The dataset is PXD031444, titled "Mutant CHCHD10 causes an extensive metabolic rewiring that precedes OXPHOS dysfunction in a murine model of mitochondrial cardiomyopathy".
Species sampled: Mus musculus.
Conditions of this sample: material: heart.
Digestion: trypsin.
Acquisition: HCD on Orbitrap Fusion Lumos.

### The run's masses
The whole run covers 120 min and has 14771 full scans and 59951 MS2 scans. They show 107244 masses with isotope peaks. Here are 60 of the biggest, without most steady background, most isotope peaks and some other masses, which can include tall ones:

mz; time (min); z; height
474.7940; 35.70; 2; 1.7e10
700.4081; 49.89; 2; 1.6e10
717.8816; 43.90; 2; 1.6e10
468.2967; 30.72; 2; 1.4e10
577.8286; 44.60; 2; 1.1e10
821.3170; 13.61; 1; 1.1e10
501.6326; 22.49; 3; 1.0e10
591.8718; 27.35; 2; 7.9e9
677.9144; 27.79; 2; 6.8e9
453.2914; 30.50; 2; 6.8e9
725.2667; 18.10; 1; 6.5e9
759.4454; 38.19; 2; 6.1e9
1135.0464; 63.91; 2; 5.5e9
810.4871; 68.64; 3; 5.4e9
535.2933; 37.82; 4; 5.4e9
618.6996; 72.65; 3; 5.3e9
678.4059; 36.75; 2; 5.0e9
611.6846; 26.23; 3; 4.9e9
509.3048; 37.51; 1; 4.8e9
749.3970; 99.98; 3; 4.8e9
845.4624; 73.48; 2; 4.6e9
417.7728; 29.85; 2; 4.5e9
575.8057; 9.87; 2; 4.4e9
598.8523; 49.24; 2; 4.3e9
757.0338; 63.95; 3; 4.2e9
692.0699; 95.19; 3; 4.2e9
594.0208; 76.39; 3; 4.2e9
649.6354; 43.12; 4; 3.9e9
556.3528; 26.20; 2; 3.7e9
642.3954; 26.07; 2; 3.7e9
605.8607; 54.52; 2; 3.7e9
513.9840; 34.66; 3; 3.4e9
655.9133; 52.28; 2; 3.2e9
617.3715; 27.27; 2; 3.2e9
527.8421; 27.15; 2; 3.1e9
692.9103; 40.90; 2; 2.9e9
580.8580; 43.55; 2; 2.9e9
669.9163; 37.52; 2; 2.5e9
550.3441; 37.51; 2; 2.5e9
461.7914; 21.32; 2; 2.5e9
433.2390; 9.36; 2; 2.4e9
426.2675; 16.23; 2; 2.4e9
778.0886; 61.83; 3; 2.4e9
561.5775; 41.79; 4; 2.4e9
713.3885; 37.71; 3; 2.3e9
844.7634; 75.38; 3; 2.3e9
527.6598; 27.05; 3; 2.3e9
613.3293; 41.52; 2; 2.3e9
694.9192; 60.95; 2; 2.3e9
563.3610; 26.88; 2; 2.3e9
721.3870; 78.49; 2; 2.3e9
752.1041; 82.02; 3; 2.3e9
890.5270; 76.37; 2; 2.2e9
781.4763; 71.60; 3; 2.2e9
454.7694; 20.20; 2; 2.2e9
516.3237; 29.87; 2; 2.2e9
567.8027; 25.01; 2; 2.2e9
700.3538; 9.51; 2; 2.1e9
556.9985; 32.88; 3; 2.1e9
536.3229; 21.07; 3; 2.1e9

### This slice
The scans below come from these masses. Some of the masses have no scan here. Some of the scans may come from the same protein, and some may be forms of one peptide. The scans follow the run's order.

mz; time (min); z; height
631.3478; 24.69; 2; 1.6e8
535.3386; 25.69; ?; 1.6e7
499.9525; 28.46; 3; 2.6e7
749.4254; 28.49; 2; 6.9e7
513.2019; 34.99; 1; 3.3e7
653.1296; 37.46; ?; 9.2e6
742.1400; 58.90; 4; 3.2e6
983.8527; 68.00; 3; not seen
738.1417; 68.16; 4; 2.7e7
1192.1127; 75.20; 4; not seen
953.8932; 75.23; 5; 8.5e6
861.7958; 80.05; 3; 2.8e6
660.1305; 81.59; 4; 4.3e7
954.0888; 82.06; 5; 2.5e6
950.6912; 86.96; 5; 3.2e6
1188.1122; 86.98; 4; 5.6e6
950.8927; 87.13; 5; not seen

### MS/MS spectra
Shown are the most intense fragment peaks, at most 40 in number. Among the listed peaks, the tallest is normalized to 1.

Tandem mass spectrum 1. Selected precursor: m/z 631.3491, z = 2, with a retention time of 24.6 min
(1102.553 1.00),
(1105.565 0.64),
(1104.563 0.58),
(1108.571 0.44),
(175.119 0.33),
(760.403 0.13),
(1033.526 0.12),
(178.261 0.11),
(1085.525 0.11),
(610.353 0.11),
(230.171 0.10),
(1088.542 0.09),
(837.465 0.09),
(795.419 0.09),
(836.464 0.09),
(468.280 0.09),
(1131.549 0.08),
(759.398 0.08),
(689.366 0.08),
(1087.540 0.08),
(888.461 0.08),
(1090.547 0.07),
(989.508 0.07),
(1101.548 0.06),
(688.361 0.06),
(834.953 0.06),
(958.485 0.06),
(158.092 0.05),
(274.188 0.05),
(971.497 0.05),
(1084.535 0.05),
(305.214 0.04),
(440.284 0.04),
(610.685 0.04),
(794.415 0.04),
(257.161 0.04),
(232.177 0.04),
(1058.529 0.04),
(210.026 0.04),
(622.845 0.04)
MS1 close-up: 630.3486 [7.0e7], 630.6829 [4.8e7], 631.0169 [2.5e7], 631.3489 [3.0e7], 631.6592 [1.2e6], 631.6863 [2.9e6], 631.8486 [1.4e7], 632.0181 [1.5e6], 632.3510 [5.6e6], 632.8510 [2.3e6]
Candidates, best first:
#1 [TMTpro]-YYGAQTVR - very strong
From: Fumarate hydratase, mitochondrial (Fh, P97807)
Fragment annotation: 175.119 -> y1 +R, 274.188 -> y2 +V, 794.415 -> y7, 468.280 -> b1 +[TMTpro]-Y, 688.361 -> b3 +YG, 759.398 -> b4 +A, 158.092 -> y1-NH3, 257.161 -> y2-NH3, 440.284 -> a1, 305.214 -> intact tag

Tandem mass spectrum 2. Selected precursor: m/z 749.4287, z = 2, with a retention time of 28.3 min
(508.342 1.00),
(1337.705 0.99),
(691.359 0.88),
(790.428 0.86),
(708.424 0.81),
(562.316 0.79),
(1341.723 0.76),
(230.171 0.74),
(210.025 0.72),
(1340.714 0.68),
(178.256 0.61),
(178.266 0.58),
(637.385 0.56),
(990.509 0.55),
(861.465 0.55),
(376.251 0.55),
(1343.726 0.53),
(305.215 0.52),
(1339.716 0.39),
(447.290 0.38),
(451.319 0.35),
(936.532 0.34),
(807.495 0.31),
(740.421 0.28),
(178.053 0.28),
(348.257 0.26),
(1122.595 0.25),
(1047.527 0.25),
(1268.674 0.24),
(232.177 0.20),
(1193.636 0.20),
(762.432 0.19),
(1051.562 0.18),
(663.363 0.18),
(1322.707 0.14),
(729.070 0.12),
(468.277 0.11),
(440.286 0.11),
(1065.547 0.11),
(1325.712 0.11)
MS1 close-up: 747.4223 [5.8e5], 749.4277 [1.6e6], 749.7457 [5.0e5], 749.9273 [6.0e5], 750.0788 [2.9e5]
Candidates, best first:
#1 [TMTpro]-AADEVAEGK[TMTpro] - very strong
From: Fumarate hydratase, mitochondrial (Fh, P97807)
Fragment annotation: 451.319 -> y1 +K[TMTpro], 508.342 -> y2 +G, 637.385 -> y3 +E, 708.424 -> y4 +A, 807.495 -> y5 +V, 936.532 -> y6 +E, 1051.562 -> y7 +D, 1122.595 -> y8 +A, 376.251 -> b1 +[TMTpro]-A, 447.290 -> b2 +A, 562.316 -> b3 +D, 691.359 -> b4 +E, 790.428 -> b5 +V, 861.465 -> b6 +A, 990.509 -> b7 +E, 1047.527 -> b8 +G, 348.257 -> a1, 663.363 -> a4, 762.432 -> a5, 740.421 -> precursor-H2O++, 305.215 -> intact tag

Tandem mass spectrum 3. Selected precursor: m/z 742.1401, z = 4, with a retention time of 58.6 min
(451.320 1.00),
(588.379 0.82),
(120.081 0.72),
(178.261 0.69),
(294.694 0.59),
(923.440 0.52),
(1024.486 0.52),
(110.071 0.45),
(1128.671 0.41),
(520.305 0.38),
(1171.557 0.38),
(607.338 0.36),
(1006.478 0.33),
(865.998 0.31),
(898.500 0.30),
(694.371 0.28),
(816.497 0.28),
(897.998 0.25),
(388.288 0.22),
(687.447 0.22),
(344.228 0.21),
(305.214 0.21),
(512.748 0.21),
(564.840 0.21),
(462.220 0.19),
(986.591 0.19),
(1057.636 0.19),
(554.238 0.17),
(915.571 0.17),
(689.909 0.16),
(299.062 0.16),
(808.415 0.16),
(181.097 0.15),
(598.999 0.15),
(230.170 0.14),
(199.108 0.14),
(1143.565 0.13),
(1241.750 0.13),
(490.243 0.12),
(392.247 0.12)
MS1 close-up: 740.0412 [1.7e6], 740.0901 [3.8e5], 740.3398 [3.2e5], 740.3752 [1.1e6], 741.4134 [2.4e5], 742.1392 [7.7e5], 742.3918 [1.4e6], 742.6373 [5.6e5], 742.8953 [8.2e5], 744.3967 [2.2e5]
Candidates, best first:
#1 [TMTpro]-SQSSNDTFPTAM[Oxidation]HIAAAVEVHK[TMTpro] - very strong
From: Fumarate hydratase, mitochondrial (Fh, P97807)
Fragment annotation: 451.320 -> y1 +K[TMTpro], 588.379 -> y2 +H, 294.694 -> y2++, 687.447 -> y3 +V, 344.228 -> y3++, 816.497 -> y4 +E, 986.591 -> y6 +AV, 1057.636 -> y7 +A, 1128.671 -> y8 +A, 564.840 -> y8++, 1241.750 -> y9 +I, 689.909 -> y10++ +H, 897.998 -> y14++, 598.999 -> y14+++, 392.247 -> b1 +[TMTpro]-S, 520.305 -> b2 +Q, 607.338 -> b3 +S, 694.371 -> b4 +S, 808.415 -> b5 +N, 923.440 -> b6 +D, 1024.486 -> b7 +T, 1171.557 -> b8 +F, 865.998 -> y14-CH4SO++, 1006.478 -> b7-H2O, 1143.565 -> a8, 181.097 -> internal PT-H2O, 199.108 -> internal PT, 554.238 -> internal PTAM[Oxidation]H, 110.071 -> immonium H, 120.081 -> immonium F, 305.214 -> intact tag, 898.500 -> y14++ M+1

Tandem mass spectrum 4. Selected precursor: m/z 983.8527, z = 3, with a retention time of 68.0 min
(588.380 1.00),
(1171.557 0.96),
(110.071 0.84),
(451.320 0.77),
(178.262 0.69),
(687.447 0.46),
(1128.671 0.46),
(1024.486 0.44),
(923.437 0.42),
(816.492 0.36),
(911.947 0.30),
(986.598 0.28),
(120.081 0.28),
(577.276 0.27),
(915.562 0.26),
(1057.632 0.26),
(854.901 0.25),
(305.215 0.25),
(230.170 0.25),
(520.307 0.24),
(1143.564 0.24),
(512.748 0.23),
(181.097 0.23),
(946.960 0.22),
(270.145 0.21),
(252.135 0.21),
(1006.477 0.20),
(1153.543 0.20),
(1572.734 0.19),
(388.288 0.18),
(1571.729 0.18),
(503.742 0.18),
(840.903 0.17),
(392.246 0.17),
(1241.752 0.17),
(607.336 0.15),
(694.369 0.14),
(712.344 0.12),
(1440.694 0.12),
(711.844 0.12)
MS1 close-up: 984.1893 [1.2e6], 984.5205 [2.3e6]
Against scan 3, the neutral mass is about 16.00 Da lighter. The peaks in common include that scan's y1, y2, y3, y4, y6, y7, y8 and y9.
Candidates, best first:
#1 [TMTpro]-SQSSNDTFPTAMHIAAAVEVHK[TMTpro] - very strong
From: Fumarate hydratase, mitochondrial (Fh, P97807)
Fragment annotation: 451.320 -> y1 +K[TMTpro], 588.380 -> y2 +H, 687.447 -> y3 +V, 816.492 -> y4 +E, 915.562 -> y5 +V, 986.598 -> y6 +A, 1057.632 -> y7 +A, 1128.671 -> y8 +A, 1241.752 -> y9 +I, 392.246 -> b1 +[TMTpro]-S, 520.307 -> b2 +Q, 607.336 -> b3 +S, 694.369 -> b4 +S, 923.437 -> b6 +ND, 1024.486 -> b7 +T, 1171.557 -> b8 +F, 1440.694 -> b11 +PTA, 1571.729 -> b12 +M, 854.901 -> b13++ +H, 946.960 -> b15++ +IA, 1006.477 -> b7-H2O, 1153.543 -> b8-H2O, 1143.564 -> a8, 252.135 -> internal PTA-H2O, 270.145 -> internal PTA, 110.071 -> immonium H, 120.081 -> immonium F, 305.215 -> intact tag, 1572.734 -> b12 M+1

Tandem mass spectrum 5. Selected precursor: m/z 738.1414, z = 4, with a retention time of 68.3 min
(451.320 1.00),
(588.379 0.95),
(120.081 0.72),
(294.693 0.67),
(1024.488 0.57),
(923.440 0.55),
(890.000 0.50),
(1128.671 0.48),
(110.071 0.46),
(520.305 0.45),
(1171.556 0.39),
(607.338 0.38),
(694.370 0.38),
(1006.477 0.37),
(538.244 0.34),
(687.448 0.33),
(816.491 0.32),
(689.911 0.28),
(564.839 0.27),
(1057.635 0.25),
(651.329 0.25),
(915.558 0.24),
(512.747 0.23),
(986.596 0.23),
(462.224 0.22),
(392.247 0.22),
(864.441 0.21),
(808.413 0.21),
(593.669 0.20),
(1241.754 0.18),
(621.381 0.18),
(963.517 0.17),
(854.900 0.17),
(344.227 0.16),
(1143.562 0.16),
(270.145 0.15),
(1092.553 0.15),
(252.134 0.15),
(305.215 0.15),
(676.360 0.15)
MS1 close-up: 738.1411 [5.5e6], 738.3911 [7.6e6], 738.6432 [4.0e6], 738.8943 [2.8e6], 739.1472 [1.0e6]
Same neutral mass as scan 4, in a different charge state and at about the same time. The peaks in common include that scan's y2, y3, y4, y5, y6, y7, y8 and y9.
Candidates, best first:
#1 [TMTpro]-SQSSNDTFPTAMHIAAAVEVHK[TMTpro] - very strong
From: Fumarate hydratase, mitochondrial (Fh, P97807)
Fragment annotation: 451.320 -> y1 +K[TMTpro], 588.379 -> y2 +H, 294.693 -> y2++, 687.448 -> y3 +V, 344.227 -> y3++, 816.491 -> y4 +E, 915.558 -> y5 +V, 986.596 -> y6 +A, 1057.635 -> y7 +A, 1128.671 -> y8 +A, 564.839 -> y8++, 1241.754 -> y9 +I, 621.381 -> y9++, 689.911 -> y10++ +H, 890.000 -> y14++, 593.669 -> y14+++, 392.247 -> b1 +[TMTpro]-S, 520.305 -> b2 +Q, 607.338 -> b3 +S, 694.370 -> b4 +S, 808.413 -> b5 +N, 923.440 -> b6 +D, 1024.488 -> b7 +T, 1171.556 -> b8 +F, 854.900 -> b13++, 676.360 -> b4-H2O, 1006.477 -> b7-H2O, 1143.562 -> a8, 252.134 -> internal PTA-H2O, 270.145 -> internal PTA, 538.244 -> internal PTAMH, 651.329 -> internal PTAMHI, 110.071 -> immonium H, 120.081 -> immonium F, 305.215 -> intact tag

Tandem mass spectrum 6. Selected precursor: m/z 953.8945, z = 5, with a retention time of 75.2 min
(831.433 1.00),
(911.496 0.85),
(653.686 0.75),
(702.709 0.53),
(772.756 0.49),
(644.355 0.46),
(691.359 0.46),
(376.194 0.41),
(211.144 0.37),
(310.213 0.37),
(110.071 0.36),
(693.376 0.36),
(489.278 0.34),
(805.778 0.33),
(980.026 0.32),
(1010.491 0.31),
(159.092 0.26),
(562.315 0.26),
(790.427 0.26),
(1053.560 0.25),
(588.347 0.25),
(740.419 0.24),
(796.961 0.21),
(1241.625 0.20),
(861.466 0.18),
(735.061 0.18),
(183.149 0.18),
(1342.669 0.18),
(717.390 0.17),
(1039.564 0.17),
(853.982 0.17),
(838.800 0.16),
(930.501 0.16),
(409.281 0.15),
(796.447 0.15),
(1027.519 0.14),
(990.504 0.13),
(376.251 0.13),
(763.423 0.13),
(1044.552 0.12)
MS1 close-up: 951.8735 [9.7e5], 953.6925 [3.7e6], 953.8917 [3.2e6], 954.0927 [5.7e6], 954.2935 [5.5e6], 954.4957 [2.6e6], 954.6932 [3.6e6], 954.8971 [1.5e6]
Against scan 2, the neutral mass is about 3267.59 Da heavier. Shared peaks include that scan's b1, b3, b4, b5, b6 and b7.
Candidates, best first:
#1 [TMTpro]-AADEVAEGK[TMTpro]LNDHFPLVVWQTGSGTQTNM[Oxidation]NVNEVISNR - very strong
From: Fumarate hydratase, mitochondrial (Fh, P97807)
Fragment annotation: 376.194 -> y3 +SNR, 489.278 -> y4 +I, 588.347 -> y5 +V, 717.390 -> y6 +E, 831.433 -> y7 +N, 930.501 -> y8 +V, 1044.552 -> y9 +N, 376.251 -> b1 +[TMTpro]-A, 562.315 -> b3 +AD, 691.359 -> b4 +E, 790.427 -> b5 +V, 861.466 -> b6 +A, 990.504 -> b7 +E, 740.419 -> b9++ +GK[TMTpro], 796.961 -> b10++ +L, 853.982 -> b11++ +N, 911.496 -> b12++ +D, 980.026 -> b13++ +H, 653.686 -> b13+++, 1053.560 -> b14++ +F, 702.709 -> b14+++, 735.061 -> b15+++ +P, 772.756 -> b16+++ +L, 805.778 -> b17+++ +V, 838.800 -> b18+++ +V, 1027.519 -> y9-NH3, 1241.625 -> y11-CH4SO, 1342.669 -> y12-CH4SO, 183.149 -> internal PL-CO, 211.144 -> internal PL, 310.213 -> internal PLV, 409.281 -> internal PLVV, 110.071 -> immonium H, 159.092 -> immonium W

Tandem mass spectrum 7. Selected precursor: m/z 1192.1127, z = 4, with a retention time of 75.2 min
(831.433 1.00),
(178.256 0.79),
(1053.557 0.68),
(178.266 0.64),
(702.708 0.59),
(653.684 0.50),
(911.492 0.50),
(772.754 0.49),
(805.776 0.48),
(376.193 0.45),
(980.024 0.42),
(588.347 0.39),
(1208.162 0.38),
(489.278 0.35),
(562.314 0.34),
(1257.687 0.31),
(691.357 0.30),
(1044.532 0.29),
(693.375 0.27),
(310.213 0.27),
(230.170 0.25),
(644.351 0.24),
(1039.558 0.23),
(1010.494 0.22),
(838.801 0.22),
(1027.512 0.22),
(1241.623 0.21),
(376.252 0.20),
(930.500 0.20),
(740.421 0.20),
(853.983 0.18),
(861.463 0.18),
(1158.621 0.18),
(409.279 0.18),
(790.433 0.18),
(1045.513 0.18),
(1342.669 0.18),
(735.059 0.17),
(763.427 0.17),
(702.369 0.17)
Same neutral mass as scan 6, at another charge and at about the same time. The peaks in common include scan 6's b17+++, b18+++, y3, y4, y5, y7, y8 and y9.
Candidates, best first:
#1 [TMTpro]-AADEVAEGK[TMTpro]LNDHFPLVVWQTGSGTQTNM[Oxidation]NVNEVISNR - very strong
From: Fumarate hydratase, mitochondrial (Fh, P97807)
Fragment annotation: 376.193 -> y3 +SNR, 489.278 -> y4 +I, 588.347 -> y5 +V, 831.433 -> y7 +NE, 930.500 -> y8 +V, 1044.532 -> y9 +N, 376.252 -> b1 +[TMTpro]-A, 562.314 -> b3 +AD, 691.357 -> b4 +E, 790.433 -> b5 +V, 861.463 -> b6 +A, 740.421 -> b9++ +EGK[TMTpro], 853.983 -> b11++ +LN, 911.492 -> b12++ +D, 980.024 -> b13++ +H, 653.684 -> b13+++, 1053.557 -> b14++ +F, 702.708 -> b14+++, 735.059 -> b15+++ +P, 1158.621 -> b16++ +L, 772.754 -> b16+++, 1208.162 -> b17++ +V, 805.776 -> b17+++, 1257.687 -> b18++ +V, 838.801 -> b18+++, 1027.512 -> y9-NH3, 1241.623 -> y11-CH4SO, 1342.669 -> y12-CH4SO, 310.213 -> internal PLV, 409.279 -> internal PLVV

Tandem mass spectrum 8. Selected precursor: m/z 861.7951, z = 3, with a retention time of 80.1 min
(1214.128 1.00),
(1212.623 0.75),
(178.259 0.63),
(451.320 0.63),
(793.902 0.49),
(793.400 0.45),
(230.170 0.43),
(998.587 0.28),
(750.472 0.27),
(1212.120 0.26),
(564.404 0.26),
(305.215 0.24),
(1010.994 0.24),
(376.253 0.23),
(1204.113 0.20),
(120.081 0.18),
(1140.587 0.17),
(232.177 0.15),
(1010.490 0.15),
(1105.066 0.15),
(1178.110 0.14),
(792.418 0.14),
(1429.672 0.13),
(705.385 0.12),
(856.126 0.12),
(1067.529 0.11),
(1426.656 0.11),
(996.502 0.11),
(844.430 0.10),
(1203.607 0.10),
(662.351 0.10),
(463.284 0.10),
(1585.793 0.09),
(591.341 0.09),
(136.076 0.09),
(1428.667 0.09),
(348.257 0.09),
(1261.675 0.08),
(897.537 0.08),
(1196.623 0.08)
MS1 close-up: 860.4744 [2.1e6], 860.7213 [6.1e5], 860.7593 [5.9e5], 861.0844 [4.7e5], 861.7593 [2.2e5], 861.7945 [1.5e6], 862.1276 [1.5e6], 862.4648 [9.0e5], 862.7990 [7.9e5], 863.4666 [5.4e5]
Candidates, best first:
#1 [TMTpro]-ASQNSFRVEFDTFGELK[TMTpro] - very strong
From: Fumarate hydratase, mitochondrial (Fh, P97807)
Fragment annotation: 451.320 -> y1 +K[TMTpro], 564.404 -> y2 +L, 750.472 -> y4 +GE, 897.537 -> y5 +F, 998.587 -> y6 +T, 376.253 -> b1 +[TMTpro]-A, 463.284 -> b2 +S, 591.341 -> b3 +Q, 705.385 -> b4 +N, 792.418 -> b5 +S, 662.351 -> b9++, 1585.793 -> b11 +FD, 793.400 -> b11++, 1010.490 -> b15++, 348.257 -> a1, 856.126 -> precursor-NH3+++, 120.081 -> immonium F, 305.215 -> intact tag, 793.902 -> b11++ M+1, 1010.994 -> b15++ M+1

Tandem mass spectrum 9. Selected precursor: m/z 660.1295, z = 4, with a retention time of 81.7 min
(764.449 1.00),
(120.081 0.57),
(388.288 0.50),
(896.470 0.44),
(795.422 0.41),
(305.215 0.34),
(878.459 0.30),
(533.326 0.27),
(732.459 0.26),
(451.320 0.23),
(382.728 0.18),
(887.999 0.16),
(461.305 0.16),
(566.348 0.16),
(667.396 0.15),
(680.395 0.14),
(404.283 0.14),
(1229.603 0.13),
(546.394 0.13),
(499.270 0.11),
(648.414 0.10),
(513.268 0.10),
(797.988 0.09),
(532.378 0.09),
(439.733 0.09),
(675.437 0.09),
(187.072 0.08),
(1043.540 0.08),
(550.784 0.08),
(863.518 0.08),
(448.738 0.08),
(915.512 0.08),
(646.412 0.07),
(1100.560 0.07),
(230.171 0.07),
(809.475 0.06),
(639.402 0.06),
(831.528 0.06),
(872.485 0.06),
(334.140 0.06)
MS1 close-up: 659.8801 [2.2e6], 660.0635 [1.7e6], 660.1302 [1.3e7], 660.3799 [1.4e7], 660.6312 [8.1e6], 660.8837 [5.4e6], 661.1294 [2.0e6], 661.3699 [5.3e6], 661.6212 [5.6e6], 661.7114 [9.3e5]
Candidates, best first:
#1 [TMTpro]-VEFDTFGELK[TMTpro]VPTDK[TMTpro] - very strong
From: Fumarate hydratase, mitochondrial (Fh, P97807)
Fragment annotation: 451.320 -> y1 +K[TMTpro], 566.348 -> y2 +D, 667.396 -> y3 +T, 764.449 -> y4 +P, 382.728 -> y4++, 863.518 -> y5 +V, 648.414 -> y6++ +K[TMTpro], 797.988 -> y9++ +GEL, 404.283 -> b1 +[TMTpro]-V, 533.326 -> b2 +E, 680.395 -> b3 +F, 795.422 -> b4 +D, 896.470 -> b5 +T, 1043.540 -> b6 +F, 1100.560 -> b7 +G, 1229.603 -> b8 +E, 887.999 -> b10++ +LK[TMTpro], 878.459 -> b5-H2O, 187.072 -> internal GE, 334.140 -> internal FGE, 532.378 -> internal K[TMTpro]V, 546.394 -> internal LK[TMTpro], 675.437 -> internal ELK[TMTpro], 732.459 -> internal GELK[TMTpro], 120.081 -> immonium F, 305.215 -> intact tag

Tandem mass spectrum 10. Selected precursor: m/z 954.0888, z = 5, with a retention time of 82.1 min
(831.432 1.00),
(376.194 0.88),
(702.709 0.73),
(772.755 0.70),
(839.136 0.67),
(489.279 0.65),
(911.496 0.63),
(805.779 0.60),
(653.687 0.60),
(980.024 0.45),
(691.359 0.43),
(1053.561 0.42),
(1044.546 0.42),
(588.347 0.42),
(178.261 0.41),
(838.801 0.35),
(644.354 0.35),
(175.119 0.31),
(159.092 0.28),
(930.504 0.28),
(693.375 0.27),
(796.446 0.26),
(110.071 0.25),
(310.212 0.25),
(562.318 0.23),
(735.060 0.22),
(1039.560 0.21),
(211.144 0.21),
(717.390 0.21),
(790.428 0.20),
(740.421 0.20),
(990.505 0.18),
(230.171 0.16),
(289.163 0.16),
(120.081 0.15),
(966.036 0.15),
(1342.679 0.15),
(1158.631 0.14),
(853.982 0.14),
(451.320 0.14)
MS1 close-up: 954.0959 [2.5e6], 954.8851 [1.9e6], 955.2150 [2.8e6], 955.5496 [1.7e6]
Candidates, best first:
#1 [TMTpro]-AADEVAEGK[TMTpro]LNDHFPLVVWQTGSGTQTNM[Oxidation]NVNEVISNR as its M+1 isotope - weak
#2 [TMTpro]-AADEVAEGK[TMTpro]LNDHFPLVVW[Oxidation]QTGSGTQTNMNVNEVISNR as its M+1 isotope - very weak
#3 [TMTpro]-AADEVAEGK[TMTpro]LNDHFPLVVWQTGSGTQTN[Deamidated]M[Oxidation]NVNEVISNR - very weak
From: Fumarate hydratase, mitochondrial (Fh, P97807)
Fragment annotation (first sequence): 175.119 -> y1 +R, 289.163 -> y2 +N, 376.194 -> y3 +S, 489.279 -> y4 +I, 588.347 -> y5 +V, 717.390 -> y6 +E, 831.432 -> y7 +N, 930.504 -> y8 +V, 1044.546 -> y9 +N, 562.318 -> b3 +[TMTpro]-AAD, 691.359 -> b4 +E, 790.428 -> b5 +V, 990.505 -> b7 +AE, 740.421 -> b9++ +GK[TMTpro], 853.982 -> b11++ +LN, 911.496 -> b12++ +D, 980.024 -> b13++ +H, 653.687 -> b13+++, 1053.561 -> b14++ +F, 702.709 -> b14+++, 735.060 -> b15+++ +P, 1158.631 -> b16++ +L, 772.755 -> b16+++, 805.779 -> b17+++ +V, 838.801 -> b18+++ +V, 1342.679 -> y12-CH4SO, 211.144 -> internal PL, 310.212 -> internal PLV, 110.071 -> immonium H, 120.081 -> immonium F, 159.092 -> immonium W, 839.136 -> b18+++ M+1

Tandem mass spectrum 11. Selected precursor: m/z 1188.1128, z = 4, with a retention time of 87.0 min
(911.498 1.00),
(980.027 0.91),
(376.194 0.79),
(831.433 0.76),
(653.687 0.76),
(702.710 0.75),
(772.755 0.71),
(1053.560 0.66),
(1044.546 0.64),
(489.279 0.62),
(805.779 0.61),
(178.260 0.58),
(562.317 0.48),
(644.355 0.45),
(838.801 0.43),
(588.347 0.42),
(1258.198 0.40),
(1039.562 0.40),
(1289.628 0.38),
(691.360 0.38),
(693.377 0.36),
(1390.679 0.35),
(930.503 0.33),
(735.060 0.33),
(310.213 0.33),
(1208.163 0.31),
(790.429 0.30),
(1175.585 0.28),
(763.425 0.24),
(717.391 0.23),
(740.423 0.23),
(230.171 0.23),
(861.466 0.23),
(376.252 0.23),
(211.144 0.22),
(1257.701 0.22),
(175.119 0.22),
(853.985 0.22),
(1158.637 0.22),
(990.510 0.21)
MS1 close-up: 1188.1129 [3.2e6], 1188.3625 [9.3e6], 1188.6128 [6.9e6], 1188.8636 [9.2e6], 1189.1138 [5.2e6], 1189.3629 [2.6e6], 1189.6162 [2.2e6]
Against scan 7, the neutral mass is about 16.00 Da lighter. Shared peaks include that scan's b18++, b18+++, y3, y4, y5, y7, y8 and y9.
Candidates, best first:
#1 [TMTpro]-AADEVAEGK[TMTpro]LNDHFPLVVWQTGSGTQTNMNVNEVISNR - very strong
From: Fumarate hydratase, mitochondrial (Fh, P97807)
Fragment annotation: 175.119 -> y1 +R, 376.194 -> y3 +SN, 489.279 -> y4 +I, 588.347 -> y5 +V, 717.391 -> y6 +E, 831.433 -> y7 +N, 930.503 -> y8 +V, 1044.546 -> y9 +N, 1175.585 -> y10 +M, 1289.628 -> y11 +N, 1390.679 -> y12 +T, 376.252 -> b1 +[TMTpro]-A, 562.317 -> b3 +AD, 691.360 -> b4 +E, 790.429 -> b5 +V, 861.466 -> b6 +A, 990.510 -> b7 +E, 740.423 -> b9++ +GK[TMTpro], 853.985 -> b11++ +LN, 911.498 -> b12++ +D, 980.027 -> b13++ +H, 653.687 -> b13+++, 1053.560 -> b14++ +F, 702.710 -> b14+++, 735.060 -> b15+++ +P, 1158.637 -> b16++ +L, 772.755 -> b16+++, 1208.163 -> b17++ +V, 805.779 -> b17+++, 1257.701 -> b18++ +V, 838.801 -> b18+++, 211.144 -> internal PL, 310.213 -> internal PLV, 1258.198 -> b18++ M+1

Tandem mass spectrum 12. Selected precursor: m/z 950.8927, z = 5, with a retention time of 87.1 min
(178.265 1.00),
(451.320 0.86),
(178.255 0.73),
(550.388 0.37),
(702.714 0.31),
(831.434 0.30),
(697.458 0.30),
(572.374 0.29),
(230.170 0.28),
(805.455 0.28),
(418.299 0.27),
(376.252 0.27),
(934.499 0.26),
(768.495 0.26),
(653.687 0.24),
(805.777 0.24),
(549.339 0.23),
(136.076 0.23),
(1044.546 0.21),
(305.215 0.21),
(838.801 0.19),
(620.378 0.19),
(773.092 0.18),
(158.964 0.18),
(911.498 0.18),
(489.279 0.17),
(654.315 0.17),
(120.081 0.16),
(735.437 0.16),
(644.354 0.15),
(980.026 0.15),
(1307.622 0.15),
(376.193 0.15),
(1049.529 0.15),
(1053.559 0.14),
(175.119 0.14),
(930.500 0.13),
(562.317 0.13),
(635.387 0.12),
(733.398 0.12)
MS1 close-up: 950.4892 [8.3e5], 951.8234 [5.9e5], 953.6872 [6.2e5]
Candidates, best first:
#1 [TMTpro]-AADEVAEGK[TMTpro]LNDHFPLVVWQTGSGTQTNMNVNEVISNR as its M+1 isotope - strong
From: Fumarate hydratase, mitochondrial (Fh, P97807)
Fragment annotation: 175.119 -> y1 +R, 376.193 -> y3 +SN, 489.279 -> y4 +I, 831.434 -> y7 +NEV, 930.500 -> y8 +V, 1044.546 -> y9 +N, 376.252 -> b1 +[TMTpro]-A, 562.317 -> b3 +AD, 911.498 -> b12++, 980.026 -> b13++ +H, 653.687 -> b13+++, 1053.559 -> b14++ +F, 702.714 -> b14+++, 805.777 -> b17+++ +PLV, 838.801 -> b18+++ +V, 120.081 -> immonium F, 305.215 -> intact tag

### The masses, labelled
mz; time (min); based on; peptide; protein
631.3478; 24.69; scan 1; [TMTpro]-YYGAQTVR; Fh
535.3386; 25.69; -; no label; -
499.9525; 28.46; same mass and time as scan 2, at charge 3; [TMTpro]-AADEVAEGK[TMTpro]; Fh
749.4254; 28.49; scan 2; [TMTpro]-AADEVAEGK[TMTpro]; Fh
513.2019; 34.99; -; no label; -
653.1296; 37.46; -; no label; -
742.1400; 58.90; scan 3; [TMTpro]-SQSSNDTFPTAM[Oxidation]HIAAAVEVHK[TMTpro]; Fh
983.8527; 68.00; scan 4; [TMTpro]-SQSSNDTFPTAMHIAAAVEVHK[TMTpro]; Fh
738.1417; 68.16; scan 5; [TMTpro]-SQSSNDTFPTAMHIAAAVEVHK[TMTpro]; Fh
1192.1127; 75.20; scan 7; [TMTpro]-AADEVAEGK[TMTpro]LNDHFPLVVWQTGSGTQTNM[Oxidation]NVNEVISNR; Fh
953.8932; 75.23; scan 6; [TMTpro]-AADEVAEGK[TMTpro]LNDHFPLVVWQTGSGTQTNM[Oxidation]NVNEVISNR; Fh
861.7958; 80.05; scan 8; [TMTpro]-ASQNSFRVEFDTFGELK[TMTpro]; Fh
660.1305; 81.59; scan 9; [TMTpro]-VEFDTFGELK[TMTpro]VPTDK[TMTpro]; Fh
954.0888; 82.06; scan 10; [TMTpro]-AADEVAEGK[TMTpro]LNDHFPLVVWQTGSGTQTNM[Oxidation]NVNEVISNR as its M+1 isotope (modification uncertain); Fh
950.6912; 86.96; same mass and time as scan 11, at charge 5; [TMTpro]-AADEVAEGK[TMTpro]LNDHFPLVVWQTGSGTQTNMNVNEVISNR; Fh
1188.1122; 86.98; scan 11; [TMTpro]-AADEVAEGK[TMTpro]LNDHFPLVVWQTGSGTQTNMNVNEVISNR; Fh
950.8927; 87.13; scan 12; [TMTpro]-AADEVAEGK[TMTpro]LNDHFPLVVWQTGSGTQTNMNVNEVISNR as its M+1 isotope; Fh

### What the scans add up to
- Scans 1, 2, 3, 4, 5, 6, 7, 8, 9, 10, 11 and 12: 6 peptides of Fumarate hydratase, mitochondrial (Fh, P97807). These scans cover residues 42-71, 120-157 and 181-202 of its 507 residues.